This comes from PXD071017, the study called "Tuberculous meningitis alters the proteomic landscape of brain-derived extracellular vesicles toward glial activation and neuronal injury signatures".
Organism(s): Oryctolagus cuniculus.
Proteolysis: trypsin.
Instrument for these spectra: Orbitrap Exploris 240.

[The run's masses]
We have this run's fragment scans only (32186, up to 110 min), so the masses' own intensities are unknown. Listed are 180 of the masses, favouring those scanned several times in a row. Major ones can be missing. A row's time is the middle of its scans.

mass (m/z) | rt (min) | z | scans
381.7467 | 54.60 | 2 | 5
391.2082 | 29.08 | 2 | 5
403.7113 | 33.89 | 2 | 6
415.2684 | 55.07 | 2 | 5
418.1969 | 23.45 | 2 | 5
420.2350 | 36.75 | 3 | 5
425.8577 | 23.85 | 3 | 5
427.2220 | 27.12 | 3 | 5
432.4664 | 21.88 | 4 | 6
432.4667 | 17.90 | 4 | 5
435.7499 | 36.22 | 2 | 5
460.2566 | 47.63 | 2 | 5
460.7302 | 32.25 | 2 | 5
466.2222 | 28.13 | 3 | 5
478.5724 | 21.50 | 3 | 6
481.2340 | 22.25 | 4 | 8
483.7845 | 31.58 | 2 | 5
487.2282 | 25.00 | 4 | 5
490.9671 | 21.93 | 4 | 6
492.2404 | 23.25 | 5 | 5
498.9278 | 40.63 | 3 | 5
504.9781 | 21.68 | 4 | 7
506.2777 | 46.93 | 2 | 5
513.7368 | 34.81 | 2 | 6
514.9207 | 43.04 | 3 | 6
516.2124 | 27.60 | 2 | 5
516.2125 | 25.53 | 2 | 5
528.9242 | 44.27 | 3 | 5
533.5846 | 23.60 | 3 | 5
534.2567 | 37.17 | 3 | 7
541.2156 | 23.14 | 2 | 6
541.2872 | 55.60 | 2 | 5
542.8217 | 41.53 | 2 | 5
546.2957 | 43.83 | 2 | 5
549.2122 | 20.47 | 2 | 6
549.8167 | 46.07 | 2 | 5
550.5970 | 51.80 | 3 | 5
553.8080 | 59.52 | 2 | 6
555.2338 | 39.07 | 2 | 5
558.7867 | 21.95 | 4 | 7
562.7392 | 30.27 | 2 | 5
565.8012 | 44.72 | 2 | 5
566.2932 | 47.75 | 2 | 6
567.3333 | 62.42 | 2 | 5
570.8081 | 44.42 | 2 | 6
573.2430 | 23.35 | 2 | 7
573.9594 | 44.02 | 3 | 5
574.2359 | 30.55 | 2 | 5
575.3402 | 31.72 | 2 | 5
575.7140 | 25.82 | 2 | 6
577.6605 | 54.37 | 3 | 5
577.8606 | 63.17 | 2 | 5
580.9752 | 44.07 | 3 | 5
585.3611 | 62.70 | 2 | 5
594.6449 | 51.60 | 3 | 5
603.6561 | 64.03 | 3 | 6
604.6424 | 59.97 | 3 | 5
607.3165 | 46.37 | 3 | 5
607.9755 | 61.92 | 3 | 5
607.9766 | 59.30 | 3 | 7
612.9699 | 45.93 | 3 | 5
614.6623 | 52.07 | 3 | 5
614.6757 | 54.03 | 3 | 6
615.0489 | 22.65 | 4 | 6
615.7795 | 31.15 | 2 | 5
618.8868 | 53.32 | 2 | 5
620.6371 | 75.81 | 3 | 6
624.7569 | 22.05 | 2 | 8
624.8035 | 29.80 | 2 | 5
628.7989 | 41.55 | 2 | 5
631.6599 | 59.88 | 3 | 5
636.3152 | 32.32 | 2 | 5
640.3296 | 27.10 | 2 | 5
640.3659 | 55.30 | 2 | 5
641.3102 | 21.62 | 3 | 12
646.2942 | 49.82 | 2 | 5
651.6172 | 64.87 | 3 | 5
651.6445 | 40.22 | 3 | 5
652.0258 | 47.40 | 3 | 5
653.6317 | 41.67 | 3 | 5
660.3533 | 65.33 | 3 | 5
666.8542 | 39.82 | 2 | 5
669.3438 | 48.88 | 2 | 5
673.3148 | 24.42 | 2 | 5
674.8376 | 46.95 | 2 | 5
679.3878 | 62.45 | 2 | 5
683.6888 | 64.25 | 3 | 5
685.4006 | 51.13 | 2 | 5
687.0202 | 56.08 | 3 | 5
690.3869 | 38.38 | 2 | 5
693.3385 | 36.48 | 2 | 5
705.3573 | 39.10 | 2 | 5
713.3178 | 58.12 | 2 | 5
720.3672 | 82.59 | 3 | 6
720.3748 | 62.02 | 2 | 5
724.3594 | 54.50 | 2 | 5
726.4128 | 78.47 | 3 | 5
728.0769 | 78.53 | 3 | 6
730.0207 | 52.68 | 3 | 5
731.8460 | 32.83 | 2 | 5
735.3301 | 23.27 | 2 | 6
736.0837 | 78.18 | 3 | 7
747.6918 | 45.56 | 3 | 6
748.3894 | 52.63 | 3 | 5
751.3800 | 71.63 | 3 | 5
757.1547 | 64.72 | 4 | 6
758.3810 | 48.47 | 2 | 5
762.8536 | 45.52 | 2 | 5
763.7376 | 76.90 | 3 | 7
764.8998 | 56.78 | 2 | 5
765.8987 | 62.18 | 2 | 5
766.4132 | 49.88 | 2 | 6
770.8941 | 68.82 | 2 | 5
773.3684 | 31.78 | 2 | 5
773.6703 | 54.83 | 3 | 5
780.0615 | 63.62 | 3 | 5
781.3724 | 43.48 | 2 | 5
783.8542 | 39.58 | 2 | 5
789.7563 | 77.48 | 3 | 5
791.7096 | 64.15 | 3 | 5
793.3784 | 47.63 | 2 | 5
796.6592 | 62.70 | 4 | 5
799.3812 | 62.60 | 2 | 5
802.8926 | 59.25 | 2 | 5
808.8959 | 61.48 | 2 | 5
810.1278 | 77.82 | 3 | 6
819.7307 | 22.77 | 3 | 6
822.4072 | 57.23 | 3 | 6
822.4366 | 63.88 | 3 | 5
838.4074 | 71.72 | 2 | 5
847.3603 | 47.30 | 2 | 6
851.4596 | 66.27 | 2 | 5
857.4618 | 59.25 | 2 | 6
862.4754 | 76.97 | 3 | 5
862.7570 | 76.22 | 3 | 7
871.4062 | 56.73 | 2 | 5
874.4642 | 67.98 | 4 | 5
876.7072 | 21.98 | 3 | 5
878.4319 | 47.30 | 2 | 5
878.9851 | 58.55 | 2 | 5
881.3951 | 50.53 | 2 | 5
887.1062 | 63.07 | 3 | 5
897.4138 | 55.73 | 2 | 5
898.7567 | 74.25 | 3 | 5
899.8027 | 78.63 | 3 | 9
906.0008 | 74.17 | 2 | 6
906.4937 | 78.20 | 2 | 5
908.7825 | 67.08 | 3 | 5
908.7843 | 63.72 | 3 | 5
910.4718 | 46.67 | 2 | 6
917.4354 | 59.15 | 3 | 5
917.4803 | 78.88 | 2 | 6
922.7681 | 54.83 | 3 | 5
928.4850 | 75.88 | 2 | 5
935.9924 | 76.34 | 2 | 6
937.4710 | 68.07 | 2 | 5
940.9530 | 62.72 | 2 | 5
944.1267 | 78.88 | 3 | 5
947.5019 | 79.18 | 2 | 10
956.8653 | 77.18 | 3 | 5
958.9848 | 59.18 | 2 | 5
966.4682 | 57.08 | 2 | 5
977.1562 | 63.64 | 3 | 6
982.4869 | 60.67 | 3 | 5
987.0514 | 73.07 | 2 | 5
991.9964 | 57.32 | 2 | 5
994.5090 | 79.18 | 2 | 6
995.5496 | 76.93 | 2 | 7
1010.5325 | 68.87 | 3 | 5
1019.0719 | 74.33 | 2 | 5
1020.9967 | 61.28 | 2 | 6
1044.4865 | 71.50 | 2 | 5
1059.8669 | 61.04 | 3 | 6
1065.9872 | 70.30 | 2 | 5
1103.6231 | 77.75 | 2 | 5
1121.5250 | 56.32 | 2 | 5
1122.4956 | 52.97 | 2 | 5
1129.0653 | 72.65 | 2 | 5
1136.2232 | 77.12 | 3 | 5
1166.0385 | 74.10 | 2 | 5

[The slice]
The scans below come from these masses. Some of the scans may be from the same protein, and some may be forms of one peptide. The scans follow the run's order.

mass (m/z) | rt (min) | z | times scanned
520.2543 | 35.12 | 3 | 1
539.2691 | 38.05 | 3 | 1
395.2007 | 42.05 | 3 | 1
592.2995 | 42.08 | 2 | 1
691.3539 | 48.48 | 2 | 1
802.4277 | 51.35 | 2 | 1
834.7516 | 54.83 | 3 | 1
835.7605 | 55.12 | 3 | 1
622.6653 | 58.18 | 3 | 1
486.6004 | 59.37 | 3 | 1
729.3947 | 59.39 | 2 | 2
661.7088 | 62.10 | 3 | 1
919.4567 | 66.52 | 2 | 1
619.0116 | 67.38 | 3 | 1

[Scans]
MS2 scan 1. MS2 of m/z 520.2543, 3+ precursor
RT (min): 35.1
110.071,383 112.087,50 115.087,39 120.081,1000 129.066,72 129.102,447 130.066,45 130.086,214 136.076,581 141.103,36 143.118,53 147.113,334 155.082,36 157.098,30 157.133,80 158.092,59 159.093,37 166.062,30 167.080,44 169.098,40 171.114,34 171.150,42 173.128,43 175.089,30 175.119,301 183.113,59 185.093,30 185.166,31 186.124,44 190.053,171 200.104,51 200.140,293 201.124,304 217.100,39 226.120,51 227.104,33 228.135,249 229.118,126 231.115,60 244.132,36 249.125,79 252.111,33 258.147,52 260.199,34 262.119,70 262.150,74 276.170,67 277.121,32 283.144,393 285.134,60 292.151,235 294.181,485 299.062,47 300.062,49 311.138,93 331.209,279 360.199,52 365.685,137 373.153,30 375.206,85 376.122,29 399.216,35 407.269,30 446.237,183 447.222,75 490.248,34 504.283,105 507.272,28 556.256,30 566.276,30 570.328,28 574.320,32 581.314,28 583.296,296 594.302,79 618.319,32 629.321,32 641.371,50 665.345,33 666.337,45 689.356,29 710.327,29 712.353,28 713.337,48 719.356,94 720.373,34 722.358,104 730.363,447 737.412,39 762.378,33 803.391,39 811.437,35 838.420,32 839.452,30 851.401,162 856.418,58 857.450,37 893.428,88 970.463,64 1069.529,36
Annotated peaks: {"H immonium": 110.071, "F immonium": 120.081, "y1-H2O": 129.102, "y1-NH3": 130.086, "y1": 147.113, "a2": 201.124, "b2": 229.118, "y2-H2O": 244.132, "y4": 490.248, "y6": 719.356, "y7": 856.418, "y8": 970.463, "y9": 1069.529}
Likeliest peptide: VEFNVNHTQDLDK (confidence 0.99)
Protein: NIF3-like protein 1 (NIF3L1, G1SZS0)

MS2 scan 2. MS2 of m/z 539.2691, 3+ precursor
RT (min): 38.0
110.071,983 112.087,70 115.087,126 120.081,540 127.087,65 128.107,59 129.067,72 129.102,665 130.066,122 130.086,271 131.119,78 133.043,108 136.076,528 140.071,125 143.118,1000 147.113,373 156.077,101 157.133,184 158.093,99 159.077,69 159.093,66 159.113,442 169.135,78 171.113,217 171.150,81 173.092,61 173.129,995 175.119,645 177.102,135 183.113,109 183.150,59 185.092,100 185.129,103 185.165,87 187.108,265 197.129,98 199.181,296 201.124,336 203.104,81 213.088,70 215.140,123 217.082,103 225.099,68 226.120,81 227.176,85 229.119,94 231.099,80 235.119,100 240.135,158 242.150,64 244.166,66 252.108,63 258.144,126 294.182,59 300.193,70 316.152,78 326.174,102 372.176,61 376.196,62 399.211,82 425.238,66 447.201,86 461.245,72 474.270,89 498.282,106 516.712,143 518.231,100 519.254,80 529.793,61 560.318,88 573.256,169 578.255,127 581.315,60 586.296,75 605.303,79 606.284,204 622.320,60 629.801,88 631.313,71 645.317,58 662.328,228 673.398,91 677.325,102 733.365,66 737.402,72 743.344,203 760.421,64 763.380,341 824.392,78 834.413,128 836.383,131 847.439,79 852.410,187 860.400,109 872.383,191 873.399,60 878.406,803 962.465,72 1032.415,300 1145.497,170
Annotated peaks: {"H immonium": 110.071, "R-NH3 immonium": 112.087, "C(cam) immonium": 133.043, "a2": 143.118, "y1-NH3": 158.093, "b2": 171.113, "y1": 175.119, "b3-H2O": 240.135, "b3": 258.144, "internal-ISV": 300.193, "y6++": 372.176, "y8++": 516.712, "y4": 519.254, "y9++": 573.256, "y5": 606.284, "y10++": 629.801, "y6": 743.344, "y7": 872.383, "y8": 1032.415, "y9": 1145.497}
Likeliest peptide: GISVILC(+57.02)EHSNTER at M+1 (confidence 0.99)
Protein: NIF3-like protein 1 (NIF3L1, G1SZS0)

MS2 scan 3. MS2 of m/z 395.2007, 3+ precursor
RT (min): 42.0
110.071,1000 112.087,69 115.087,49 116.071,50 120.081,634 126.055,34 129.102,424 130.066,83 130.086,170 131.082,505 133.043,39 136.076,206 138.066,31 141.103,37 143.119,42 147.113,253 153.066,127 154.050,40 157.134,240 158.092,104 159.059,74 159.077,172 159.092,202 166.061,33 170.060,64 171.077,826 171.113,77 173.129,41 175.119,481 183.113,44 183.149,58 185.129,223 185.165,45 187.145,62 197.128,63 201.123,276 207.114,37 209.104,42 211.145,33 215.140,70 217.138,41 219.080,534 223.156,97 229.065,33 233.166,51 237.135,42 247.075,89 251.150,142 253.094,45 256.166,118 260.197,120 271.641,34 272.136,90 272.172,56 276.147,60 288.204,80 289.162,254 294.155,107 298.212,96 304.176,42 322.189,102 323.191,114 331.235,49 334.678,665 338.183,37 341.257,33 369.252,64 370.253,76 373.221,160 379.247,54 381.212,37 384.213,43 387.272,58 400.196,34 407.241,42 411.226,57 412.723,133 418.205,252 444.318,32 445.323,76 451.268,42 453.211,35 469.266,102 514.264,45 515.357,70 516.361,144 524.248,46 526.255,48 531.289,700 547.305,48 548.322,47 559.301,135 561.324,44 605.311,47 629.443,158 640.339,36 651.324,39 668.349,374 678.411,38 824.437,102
Annotated peaks: {"H immonium": 110.071, "R-NH3 immonium": 112.087, "y1-NH3": 158.092, "y1": 175.119, "a2": 219.080, "b2-H2O": 229.065, "b2": 247.075, "y2-NH3": 272.136, "y2": 289.162, "internal-GVH": 294.155, "y5++": 334.678, "y6++": 384.213, "y3-H2O": 400.196, "internal-LGVH": 407.241, "y7++": 412.723, "y3": 418.205, "y8++": 469.266, "y4-NH3": 514.264, "y4": 531.289, "y5-NH3": 651.324, "y5": 668.349, "y7": 824.437}
Likeliest peptide: DMLGVHLENR (confidence 0.99)
Protein: NIF3-like protein 1 (NIF3L1, G1SZS0)

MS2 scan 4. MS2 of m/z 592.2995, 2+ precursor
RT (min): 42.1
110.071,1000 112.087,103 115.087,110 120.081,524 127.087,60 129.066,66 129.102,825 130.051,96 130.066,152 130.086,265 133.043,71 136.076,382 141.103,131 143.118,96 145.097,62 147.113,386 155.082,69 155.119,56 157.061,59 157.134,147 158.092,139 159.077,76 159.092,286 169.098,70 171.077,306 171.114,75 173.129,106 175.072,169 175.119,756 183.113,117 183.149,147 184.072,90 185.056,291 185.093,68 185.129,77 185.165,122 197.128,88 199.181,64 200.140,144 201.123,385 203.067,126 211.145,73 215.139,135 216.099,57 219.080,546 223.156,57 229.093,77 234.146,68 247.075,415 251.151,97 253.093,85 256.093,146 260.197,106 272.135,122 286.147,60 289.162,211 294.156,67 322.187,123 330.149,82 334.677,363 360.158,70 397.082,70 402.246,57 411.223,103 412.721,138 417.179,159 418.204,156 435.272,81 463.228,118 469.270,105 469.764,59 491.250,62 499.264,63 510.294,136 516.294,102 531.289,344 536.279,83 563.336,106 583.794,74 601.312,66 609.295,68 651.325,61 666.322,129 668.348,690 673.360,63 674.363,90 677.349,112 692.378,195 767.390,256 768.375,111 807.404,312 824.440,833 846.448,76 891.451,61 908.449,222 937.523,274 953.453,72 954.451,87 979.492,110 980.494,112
Same neutral mass as scan 3, in a different charge state and at about the same time. The peaks in common include that scan's y2, y3, y4, y5, y5++, y7, y7++ and y8++.
Annotated peaks: {"H immonium": 110.071, "R-NH3 immonium": 112.087, "y1-NH3": 158.092, "y1": 175.119, "a2": 219.080, "b2": 247.075, "y2-NH3": 272.135, "y2": 289.162, "internal-GVH": 294.156, "y5++": 334.677, "b3": 360.158, "y7++": 412.721, "b4": 417.179, "y3": 418.204, "y8++": 469.270, "y4": 531.289, "y5-NH3": 651.325, "y5": 668.348, "y7-NH3": 807.404, "y7": 824.440, "y8": 937.523}
Likeliest peptide: DMLGVHLENR (confidence 0.99)
Protein: NIF3-like protein 1 (NIF3L1, G1SZS0)

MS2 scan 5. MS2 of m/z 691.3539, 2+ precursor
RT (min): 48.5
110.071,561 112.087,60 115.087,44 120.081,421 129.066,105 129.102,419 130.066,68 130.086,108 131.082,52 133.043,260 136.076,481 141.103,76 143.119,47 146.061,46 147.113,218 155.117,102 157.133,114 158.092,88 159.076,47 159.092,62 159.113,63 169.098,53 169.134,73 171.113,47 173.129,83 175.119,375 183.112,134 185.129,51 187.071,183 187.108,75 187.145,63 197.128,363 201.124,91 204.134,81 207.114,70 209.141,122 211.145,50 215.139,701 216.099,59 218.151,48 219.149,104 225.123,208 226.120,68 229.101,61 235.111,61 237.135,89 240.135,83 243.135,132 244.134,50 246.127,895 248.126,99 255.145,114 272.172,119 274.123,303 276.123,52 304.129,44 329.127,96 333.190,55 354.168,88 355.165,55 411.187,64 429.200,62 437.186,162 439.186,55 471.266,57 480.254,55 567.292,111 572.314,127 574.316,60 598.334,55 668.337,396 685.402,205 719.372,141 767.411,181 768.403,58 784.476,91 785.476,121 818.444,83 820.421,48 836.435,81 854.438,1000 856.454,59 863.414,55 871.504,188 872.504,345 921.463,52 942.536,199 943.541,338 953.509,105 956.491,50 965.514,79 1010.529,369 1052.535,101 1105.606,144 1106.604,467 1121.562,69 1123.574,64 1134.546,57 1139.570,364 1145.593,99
Annotated peaks: {"R-NH3 immonium": 112.087, "F immonium": 120.081, "y1-NH3": 158.092, "y1": 175.119, "a2": 215.139, "b2-H2O": 225.123, "b2": 243.135, "y3": 333.190, "b3-H2O": 354.168, "b4-H2O": 411.187, "b4": 429.200, "y4": 480.254, "y5": 567.292, "y6": 668.337, "y7": 767.411, "y8-H2O": 836.435, "y8": 854.438, "y9": 953.509, "y10": 1010.529, "y11-H2O": 1121.562, "y11": 1139.570}
Likeliest peptide: EIEGVSVTSFSAR (confidence 0.99)
Protein: NIF3-like protein 1 (NIF3L1, G1SZS0)
Likely co-fragmented peptide: C(+57.02)LYASVLTAQPR [z=2] - y2 272.172, b2 274.123, b3 437.186, y4 471.266, y5 572.314, y6 685.402, y8 871.504, y9 942.536, y10 1105.606

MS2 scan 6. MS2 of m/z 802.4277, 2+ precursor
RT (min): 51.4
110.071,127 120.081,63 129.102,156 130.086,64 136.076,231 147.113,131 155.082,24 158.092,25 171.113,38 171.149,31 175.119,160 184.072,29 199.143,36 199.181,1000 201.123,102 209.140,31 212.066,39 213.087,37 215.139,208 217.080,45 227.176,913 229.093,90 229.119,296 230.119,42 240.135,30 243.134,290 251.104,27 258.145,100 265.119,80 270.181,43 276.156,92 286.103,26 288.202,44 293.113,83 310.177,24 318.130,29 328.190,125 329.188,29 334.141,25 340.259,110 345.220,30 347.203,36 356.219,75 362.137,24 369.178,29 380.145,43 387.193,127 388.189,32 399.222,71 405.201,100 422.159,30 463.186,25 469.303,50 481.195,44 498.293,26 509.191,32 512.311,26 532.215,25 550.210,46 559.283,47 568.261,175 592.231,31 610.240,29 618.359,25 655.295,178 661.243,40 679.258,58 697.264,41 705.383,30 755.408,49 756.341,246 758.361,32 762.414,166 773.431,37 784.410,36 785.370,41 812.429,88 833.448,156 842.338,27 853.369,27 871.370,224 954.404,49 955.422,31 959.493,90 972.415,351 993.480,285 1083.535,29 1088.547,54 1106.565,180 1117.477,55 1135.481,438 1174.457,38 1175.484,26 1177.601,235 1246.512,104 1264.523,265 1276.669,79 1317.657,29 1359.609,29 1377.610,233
Annotated peaks: {"y1-NH3": 158.092, "y1": 175.119, "a2": 201.123, "b2": 229.119, "y2": 288.202, "b3-H2O": 310.177, "b3": 328.190, "b5": 498.293, "y6": 618.359, "y7": 705.383, "y8": 762.414, "y9": 833.448, "y10": 993.480, "y11-H2O": 1088.547, "y11": 1106.565, "y12": 1177.601, "y13": 1276.669}
Likeliest peptide: VEVVALC(+57.02)AGSGSSVLR (confidence 0.99)
Protein: NIF3-like protein 1 (NIF3L1, G1SZS0)
Likely co-fragmented peptide: LLLEYTDTSYEEK [z=2] - y1 147.113, b2 227.176, y2 276.156, b3 340.259, y3 405.201, b4 469.303, y4 568.261, y5 655.295, y6 756.341, y7 871.370, y8 972.415, y9 1135.481, y10 1264.523, y11 1377.610

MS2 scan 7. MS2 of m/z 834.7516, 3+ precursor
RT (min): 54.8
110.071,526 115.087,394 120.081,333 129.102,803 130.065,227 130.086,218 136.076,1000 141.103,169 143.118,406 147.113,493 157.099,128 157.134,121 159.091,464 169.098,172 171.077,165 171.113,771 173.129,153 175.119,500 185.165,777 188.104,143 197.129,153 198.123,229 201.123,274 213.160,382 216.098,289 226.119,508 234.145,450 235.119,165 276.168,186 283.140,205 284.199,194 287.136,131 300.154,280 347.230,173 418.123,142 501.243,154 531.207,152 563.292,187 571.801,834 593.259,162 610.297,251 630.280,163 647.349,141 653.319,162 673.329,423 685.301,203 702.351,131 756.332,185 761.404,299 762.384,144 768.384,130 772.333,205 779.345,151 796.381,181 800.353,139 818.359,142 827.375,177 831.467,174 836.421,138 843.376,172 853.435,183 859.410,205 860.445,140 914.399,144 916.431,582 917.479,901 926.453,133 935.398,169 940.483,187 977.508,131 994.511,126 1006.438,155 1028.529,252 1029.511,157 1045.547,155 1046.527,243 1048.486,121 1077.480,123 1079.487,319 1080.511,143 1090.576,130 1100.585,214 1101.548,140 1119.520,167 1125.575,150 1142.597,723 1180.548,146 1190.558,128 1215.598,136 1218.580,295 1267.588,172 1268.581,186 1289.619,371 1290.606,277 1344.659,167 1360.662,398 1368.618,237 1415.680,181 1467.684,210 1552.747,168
Annotated peaks: {"H immonium": 110.071, "y1-H2O": 129.102, "y1-NH3": 130.086, "Y immonium": 136.076, "a2": 143.118, "y1": 147.113, "W immonium": 159.091, "b2": 171.113, "y2": 234.145, "internal-PQG": 283.140, "b3": 284.199, "y3": 347.230, "internal-NWLS": 501.243, "y10-NH3++": 563.292, "y10++": 571.801, "internal-PQGVNN": 610.297, "y5": 647.349, "y6": 761.404, "y16-NH3++": 859.410, "y8": 917.479, "b9": 940.483, "y9-NH3": 1028.529, "y9": 1045.547, "y10-NH3": 1125.575, "y10": 1142.597, "b11": 1218.580, "b12": 1289.619, "b13": 1360.662}
Likeliest peptide: VAIYSPHTAYDAAPQGVNNWLSK (confidence 0.99)
Protein: NIF3-like protein 1 (NIF3L1, G1SZS0)

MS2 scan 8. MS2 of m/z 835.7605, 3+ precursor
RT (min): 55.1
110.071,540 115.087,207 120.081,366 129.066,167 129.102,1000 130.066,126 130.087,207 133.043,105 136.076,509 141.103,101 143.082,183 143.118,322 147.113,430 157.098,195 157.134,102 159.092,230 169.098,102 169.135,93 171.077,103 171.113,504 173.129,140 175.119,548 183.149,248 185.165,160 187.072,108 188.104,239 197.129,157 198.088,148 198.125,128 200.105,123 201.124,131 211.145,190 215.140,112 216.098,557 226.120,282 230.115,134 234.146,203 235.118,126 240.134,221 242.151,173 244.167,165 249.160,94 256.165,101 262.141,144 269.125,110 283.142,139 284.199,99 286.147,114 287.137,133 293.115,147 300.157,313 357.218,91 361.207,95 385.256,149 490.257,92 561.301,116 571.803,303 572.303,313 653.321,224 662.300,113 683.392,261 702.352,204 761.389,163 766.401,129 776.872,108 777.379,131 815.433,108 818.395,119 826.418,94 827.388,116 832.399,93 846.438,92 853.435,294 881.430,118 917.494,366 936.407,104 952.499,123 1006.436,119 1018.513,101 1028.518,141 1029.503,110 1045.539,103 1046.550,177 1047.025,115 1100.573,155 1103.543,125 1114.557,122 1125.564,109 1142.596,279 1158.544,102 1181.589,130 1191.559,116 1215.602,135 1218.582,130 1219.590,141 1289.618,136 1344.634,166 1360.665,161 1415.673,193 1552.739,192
Annotated peaks: {"H immonium": 110.071, "y1-H2O": 129.102, "y1-NH3": 130.087, "Y immonium": 136.076, "a2": 143.118, "y1": 147.113, "W immonium": 159.092, "b2": 171.113, "y2": 234.146, "internal-AAP": 240.134, "internal-PQG": 283.142, "b3": 284.199, "y10++": 571.803, "y10++ isotope": 572.303, "y6": 761.389, "y8": 917.494, "y19++": 1028.518, "y9": 1045.539, "y9 isotope": 1046.550, "b10": 1103.543, "y10-NH3": 1125.564, "y10": 1142.596, "b11": 1218.582, "b11 isotope": 1219.590, "b12": 1289.618, "b13": 1360.665}
Likeliest peptide: VAIYSPHTAYDAAPQGVNNWLSK at M+3 (confidence 0.99)
Protein: NIF3-like protein 1 (NIF3L1, G1SZS0)

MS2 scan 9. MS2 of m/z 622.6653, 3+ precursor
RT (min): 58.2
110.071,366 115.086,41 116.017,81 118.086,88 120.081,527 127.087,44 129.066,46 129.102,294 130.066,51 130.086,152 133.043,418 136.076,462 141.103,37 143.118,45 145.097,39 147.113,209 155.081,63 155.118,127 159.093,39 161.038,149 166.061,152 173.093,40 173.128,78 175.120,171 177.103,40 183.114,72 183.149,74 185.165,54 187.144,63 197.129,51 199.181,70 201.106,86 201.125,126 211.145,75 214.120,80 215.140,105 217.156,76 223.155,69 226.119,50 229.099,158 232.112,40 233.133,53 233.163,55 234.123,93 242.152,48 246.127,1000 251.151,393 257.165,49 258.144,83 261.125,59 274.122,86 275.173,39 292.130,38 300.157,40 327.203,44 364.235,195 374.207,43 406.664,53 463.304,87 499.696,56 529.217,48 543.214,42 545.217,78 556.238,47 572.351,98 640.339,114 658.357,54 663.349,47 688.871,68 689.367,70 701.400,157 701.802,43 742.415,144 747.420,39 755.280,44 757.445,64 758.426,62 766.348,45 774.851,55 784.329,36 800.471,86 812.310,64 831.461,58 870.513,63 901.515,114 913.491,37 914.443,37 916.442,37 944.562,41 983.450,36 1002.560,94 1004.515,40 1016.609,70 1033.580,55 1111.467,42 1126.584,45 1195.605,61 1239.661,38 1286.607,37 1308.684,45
Annotated peaks: {"H immonium": 110.071, "y1": 118.086, "C(cam) immonium": 133.043, "y2": 217.156, "a2": 223.155, "b2": 251.151, "b3": 364.235, "b4": 463.304, "b11++": 640.339, "b12++": 688.871, "b12++ isotope": 689.367}
Likeliest peptide: IHIVLSETDRDPLC(+57.02)VV (confidence 0.90)
Protein: NIF3-like protein 1 (NIF3L1, G1SZS0)

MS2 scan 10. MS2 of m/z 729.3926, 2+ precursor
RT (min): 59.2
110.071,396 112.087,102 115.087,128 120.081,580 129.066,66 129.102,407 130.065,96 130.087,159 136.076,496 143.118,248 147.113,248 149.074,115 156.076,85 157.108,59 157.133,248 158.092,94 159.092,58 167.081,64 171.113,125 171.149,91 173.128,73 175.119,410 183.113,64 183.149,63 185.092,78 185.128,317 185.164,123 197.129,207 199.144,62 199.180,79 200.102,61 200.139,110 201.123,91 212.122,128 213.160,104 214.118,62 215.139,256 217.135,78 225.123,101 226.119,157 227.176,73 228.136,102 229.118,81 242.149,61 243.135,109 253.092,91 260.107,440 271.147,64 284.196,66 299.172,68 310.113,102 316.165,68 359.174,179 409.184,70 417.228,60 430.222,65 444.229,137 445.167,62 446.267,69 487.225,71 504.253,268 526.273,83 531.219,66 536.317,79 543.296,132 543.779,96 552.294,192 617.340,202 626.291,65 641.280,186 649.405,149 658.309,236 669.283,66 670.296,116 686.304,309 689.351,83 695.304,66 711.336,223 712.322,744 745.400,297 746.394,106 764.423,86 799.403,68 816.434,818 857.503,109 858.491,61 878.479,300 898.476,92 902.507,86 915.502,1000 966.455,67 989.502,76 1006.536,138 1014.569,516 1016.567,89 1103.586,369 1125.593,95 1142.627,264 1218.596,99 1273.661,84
Annotated peaks: {"R-NH3 immonium": 112.087, "y1-H2O": 157.108, "a2": 157.133, "y1-NH3": 158.092, "y1": 175.119, "b2": 185.128, "internal-VAQ": 299.172, "internal-MQV": 359.174, "b4": 444.229, "y4-NH3": 487.225, "y4": 504.253, "b5-NH3": 526.273, "b5": 543.296, "y5": 617.340, "y6": 745.400, "y7-NH3": 799.403, "y7": 816.434, "y8-NH3": 898.476, "y8": 915.502, "y9": 1014.569, "y10-NH3": 1125.593, "y10": 1142.627, "y11": 1273.661}
Likeliest peptide: ALMQVVAQLSQNR (confidence 0.90)
Protein: NIF3-like protein 1 (NIF3L1, G1SZS0)

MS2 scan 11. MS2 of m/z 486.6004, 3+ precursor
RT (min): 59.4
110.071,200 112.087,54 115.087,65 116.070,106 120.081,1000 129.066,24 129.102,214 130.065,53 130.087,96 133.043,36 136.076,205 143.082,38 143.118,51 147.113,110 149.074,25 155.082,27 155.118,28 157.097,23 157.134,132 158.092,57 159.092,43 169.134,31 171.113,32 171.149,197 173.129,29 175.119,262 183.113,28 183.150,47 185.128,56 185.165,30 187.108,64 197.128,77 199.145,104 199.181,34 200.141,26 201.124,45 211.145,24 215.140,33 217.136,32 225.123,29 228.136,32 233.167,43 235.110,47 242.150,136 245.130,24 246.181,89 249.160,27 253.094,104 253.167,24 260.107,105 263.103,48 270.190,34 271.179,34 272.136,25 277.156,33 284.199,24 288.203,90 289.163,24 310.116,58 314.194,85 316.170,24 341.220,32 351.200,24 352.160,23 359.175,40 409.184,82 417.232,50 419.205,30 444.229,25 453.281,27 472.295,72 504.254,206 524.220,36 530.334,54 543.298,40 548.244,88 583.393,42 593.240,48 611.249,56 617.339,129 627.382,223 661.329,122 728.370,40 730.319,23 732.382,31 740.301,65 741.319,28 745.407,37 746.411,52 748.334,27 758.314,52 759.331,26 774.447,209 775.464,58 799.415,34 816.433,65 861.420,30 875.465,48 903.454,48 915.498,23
Same neutral mass as scan 10, in a different charge state and at about the same time. Shared peaks include scan 10's b2, b4, b5, y1, y4, y5, y7 and y8.
Annotated peaks: {"R-NH3 immonium": 112.087, "a2": 157.134, "y1-NH3": 158.092, "y1": 175.119, "b2": 185.128, "y2-NH3": 272.136, "y2": 289.163, "b3": 316.170, "b4": 444.229, "y4": 504.254, "b5": 543.298, "y5": 617.339, "y6-NH3": 728.370, "y7-NH3": 799.415, "y7": 816.433, "y8": 915.498}
Likeliest peptide: ALMQVVAQLSQNR (confidence 0.99)
Protein: NIF3-like protein 1 (NIF3L1, G1SZS0)

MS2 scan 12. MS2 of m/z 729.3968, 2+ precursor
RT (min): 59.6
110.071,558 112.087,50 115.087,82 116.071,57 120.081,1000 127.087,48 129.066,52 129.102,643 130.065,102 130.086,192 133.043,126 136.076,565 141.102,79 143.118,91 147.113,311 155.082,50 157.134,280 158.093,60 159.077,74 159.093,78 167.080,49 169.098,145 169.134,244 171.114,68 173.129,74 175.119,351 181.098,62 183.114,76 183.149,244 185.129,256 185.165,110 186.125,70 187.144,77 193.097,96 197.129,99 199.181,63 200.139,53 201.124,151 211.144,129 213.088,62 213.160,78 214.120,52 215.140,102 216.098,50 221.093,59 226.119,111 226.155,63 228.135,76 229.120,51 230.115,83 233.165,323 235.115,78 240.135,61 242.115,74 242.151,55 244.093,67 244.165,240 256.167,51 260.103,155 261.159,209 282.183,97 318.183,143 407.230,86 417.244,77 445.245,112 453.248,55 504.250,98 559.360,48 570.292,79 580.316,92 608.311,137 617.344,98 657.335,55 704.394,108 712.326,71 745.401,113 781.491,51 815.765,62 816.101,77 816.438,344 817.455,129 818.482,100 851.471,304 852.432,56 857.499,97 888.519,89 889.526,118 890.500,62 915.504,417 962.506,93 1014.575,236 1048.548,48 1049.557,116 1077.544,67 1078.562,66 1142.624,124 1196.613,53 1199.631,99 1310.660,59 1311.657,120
Same neutral mass as scan 11, in a different charge state and at about the same time. The peaks in common include scan 11's b2, y1, y4, y5, y7 and y8.
Annotated peaks: {"R-NH3 immonium": 112.087, "a2": 157.134, "y1-NH3": 158.093, "y1": 175.119, "b2": 185.129, "y4": 504.250, "y5": 617.344, "y6": 745.401, "y7": 816.438, "y8": 915.504, "y9": 1014.575, "y10": 1142.624}
Likeliest peptide: ALMQVVAQLSQNR (confidence 0.99)
Protein: NIF3-like protein 1 (NIF3L1, G1SZS0)
Likely co-fragmented peptide: LFGYQPAIYYPK [z=2] - y1 147.113, y2 244.165, b2 261.159, b3 318.183, y3 407.230, y4 570.292, y7 851.471

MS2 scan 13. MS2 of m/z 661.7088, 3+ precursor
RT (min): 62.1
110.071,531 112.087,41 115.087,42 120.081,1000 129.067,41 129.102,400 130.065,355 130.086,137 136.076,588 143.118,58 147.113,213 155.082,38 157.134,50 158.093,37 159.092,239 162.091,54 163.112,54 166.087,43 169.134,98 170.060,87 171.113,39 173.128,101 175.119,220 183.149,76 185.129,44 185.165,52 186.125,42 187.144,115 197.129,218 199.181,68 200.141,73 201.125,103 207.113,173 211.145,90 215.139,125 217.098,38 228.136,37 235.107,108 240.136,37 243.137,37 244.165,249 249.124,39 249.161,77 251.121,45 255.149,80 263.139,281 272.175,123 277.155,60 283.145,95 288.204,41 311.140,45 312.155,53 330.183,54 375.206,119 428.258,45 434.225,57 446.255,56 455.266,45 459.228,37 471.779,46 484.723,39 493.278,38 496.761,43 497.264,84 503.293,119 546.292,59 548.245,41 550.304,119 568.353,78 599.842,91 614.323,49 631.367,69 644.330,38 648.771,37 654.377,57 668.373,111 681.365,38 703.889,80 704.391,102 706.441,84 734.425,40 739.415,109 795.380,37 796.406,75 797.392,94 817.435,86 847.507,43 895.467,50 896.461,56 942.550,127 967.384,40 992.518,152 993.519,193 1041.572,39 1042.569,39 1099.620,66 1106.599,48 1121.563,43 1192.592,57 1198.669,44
Annotated peaks: {"H immonium": 110.071, "F immonium": 120.081, "y1-H2O": 129.102, "y1-NH3": 130.086, "Y immonium": 136.076, "y1": 147.113, "b2": 200.141, "y3": 375.206, "b4": 428.258, "internal-PPIF": 455.266, "y8++": 471.779, "internal-PPIFL": 568.353, "b13-H2O++": 739.415, "y8": 942.550, "b9": 1041.572, "b9 isotope": 1042.569}
Likeliest peptide: KADLILSYHPPIFLPMK (confidence 0.90)
Protein: NIF3-like protein 1 (NIF3L1, G1SZS0)

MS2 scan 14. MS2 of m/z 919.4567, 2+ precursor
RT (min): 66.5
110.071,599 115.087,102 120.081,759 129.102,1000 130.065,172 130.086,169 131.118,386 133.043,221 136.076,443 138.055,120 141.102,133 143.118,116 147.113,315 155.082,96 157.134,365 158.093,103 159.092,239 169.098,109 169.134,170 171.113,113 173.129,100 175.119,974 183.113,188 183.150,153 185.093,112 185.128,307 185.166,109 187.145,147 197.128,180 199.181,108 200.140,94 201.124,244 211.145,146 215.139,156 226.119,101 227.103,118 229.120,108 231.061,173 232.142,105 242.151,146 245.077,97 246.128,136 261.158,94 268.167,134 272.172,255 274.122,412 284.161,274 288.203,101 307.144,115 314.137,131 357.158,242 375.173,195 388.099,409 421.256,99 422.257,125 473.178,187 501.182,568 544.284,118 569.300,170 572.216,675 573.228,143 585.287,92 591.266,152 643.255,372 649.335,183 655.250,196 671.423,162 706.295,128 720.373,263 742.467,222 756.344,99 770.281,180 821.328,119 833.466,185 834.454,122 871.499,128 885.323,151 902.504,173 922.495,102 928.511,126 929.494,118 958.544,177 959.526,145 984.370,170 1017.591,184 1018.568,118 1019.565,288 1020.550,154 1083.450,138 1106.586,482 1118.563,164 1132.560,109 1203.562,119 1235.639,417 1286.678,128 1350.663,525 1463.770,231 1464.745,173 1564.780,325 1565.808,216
Annotated peaks: {"C(cam) immonium": 133.043, "y1-NH3": 158.093, "y1": 175.119, "a2": 246.128, "b2": 274.122, "b3-H2O": 357.158, "b3": 375.173, "y5": 649.335, "y6": 720.373, "y7": 833.466, "y9": 1019.565, "y10": 1106.586, "y11": 1235.639, "y12": 1350.663, "y14": 1564.780}
Likeliest peptide: LC(+57.02)TLDESVSLATMIER (confidence 0.99)
Protein: NIF3-like protein 1 (NIF3L1, G1SZS0)

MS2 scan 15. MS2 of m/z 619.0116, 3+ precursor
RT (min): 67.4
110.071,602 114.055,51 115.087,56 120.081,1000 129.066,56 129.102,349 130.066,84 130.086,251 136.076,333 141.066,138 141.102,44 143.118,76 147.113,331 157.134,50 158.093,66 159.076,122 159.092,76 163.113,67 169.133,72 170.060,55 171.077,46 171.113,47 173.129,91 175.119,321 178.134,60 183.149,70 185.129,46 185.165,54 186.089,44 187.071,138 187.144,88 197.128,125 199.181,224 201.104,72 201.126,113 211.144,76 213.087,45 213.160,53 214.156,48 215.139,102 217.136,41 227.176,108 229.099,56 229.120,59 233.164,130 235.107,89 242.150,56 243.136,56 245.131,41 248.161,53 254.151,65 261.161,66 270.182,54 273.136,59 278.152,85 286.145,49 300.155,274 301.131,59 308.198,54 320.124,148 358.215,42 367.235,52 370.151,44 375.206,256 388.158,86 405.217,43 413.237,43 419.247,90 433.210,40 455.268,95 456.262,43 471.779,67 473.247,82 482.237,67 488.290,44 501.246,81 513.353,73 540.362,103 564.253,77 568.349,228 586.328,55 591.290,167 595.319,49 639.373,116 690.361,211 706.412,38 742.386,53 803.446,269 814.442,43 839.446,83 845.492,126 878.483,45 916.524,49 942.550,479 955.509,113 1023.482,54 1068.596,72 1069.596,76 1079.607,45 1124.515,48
Compared with scan 13, this peptide measures about 128.09 Da lighter. Shared peaks include scan 13's y1, y3, y8 and y8++.
Annotated peaks: {"H immonium": 110.071, "F immonium": 120.081, "y1-H2O": 129.102, "y1-NH3": 130.086, "Y immonium": 136.076, "y1": 147.113, "a2": 159.076, "b2": 187.071, "y2": 278.152, "b3": 300.155, "internal-PPI": 308.198, "internal-PIF": 358.215, "y3": 375.206, "b4": 413.237, "internal-PPIF": 455.268, "y8++": 471.779, "y4": 488.290, "internal-LSYH": 501.246, "internal-PPIFL": 568.349, "y7": 845.492, "y8": 942.550, "y9": 1079.607}
Likeliest peptide: ADLILSYHPPIFLPMK (confidence 0.99)
Protein: NIF3-like protein 1 (NIF3L1, G1SZS0)
Likely co-fragmented peptide: GDFILVGDLMR [z=2] - y1 175.119, b3 320.124, y3 419.247, b4 433.210, y5 591.290, y6 690.361, y7 803.446, y8 916.524

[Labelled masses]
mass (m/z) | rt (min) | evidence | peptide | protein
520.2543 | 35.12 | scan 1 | VEFNVNHTQDLDK | NIF3L1
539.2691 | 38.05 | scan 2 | GISVILC(+57.02)EHSNTER at M+1 | NIF3L1
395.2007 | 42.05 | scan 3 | DMLGVHLENR | NIF3L1
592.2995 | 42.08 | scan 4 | DMLGVHLENR | NIF3L1
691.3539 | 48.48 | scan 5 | EIEGVSVTSFSAR | NIF3L1
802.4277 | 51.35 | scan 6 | VEVVALC(+57.02)AGSGSSVLR | NIF3L1
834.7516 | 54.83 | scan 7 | VAIYSPHTAYDAAPQGVNNWLSK | NIF3L1
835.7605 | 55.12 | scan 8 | VAIYSPHTAYDAAPQGVNNWLSK at M+3 | NIF3L1
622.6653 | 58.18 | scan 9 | IHIVLSETDRDPLC(+57.02)VV | NIF3L1
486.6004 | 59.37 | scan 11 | ALMQVVAQLSQNR | NIF3L1
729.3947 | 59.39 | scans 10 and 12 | ALMQVVAQLSQNR | NIF3L1
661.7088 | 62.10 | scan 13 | KADLILSYHPPIFLPMK | NIF3L1
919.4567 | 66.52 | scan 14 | LC(+57.02)TLDESVSLATMIER | NIF3L1
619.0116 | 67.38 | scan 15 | ADLILSYHPPIFLPMK | NIF3L1

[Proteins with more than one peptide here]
- Scans 1, 2, 3, 4, 5, 6, 7, 8, 9, 10, 11, 12, 13, 14 and 15: 11 peptides of NIF3-like protein 1 (NIF3L1, G1SZS0). These scans cover residues 85-101, 121-143, 169-181, 188-200, 217-229, 253-268, 292-307, 331-344 and 352-377 of its 377 residues.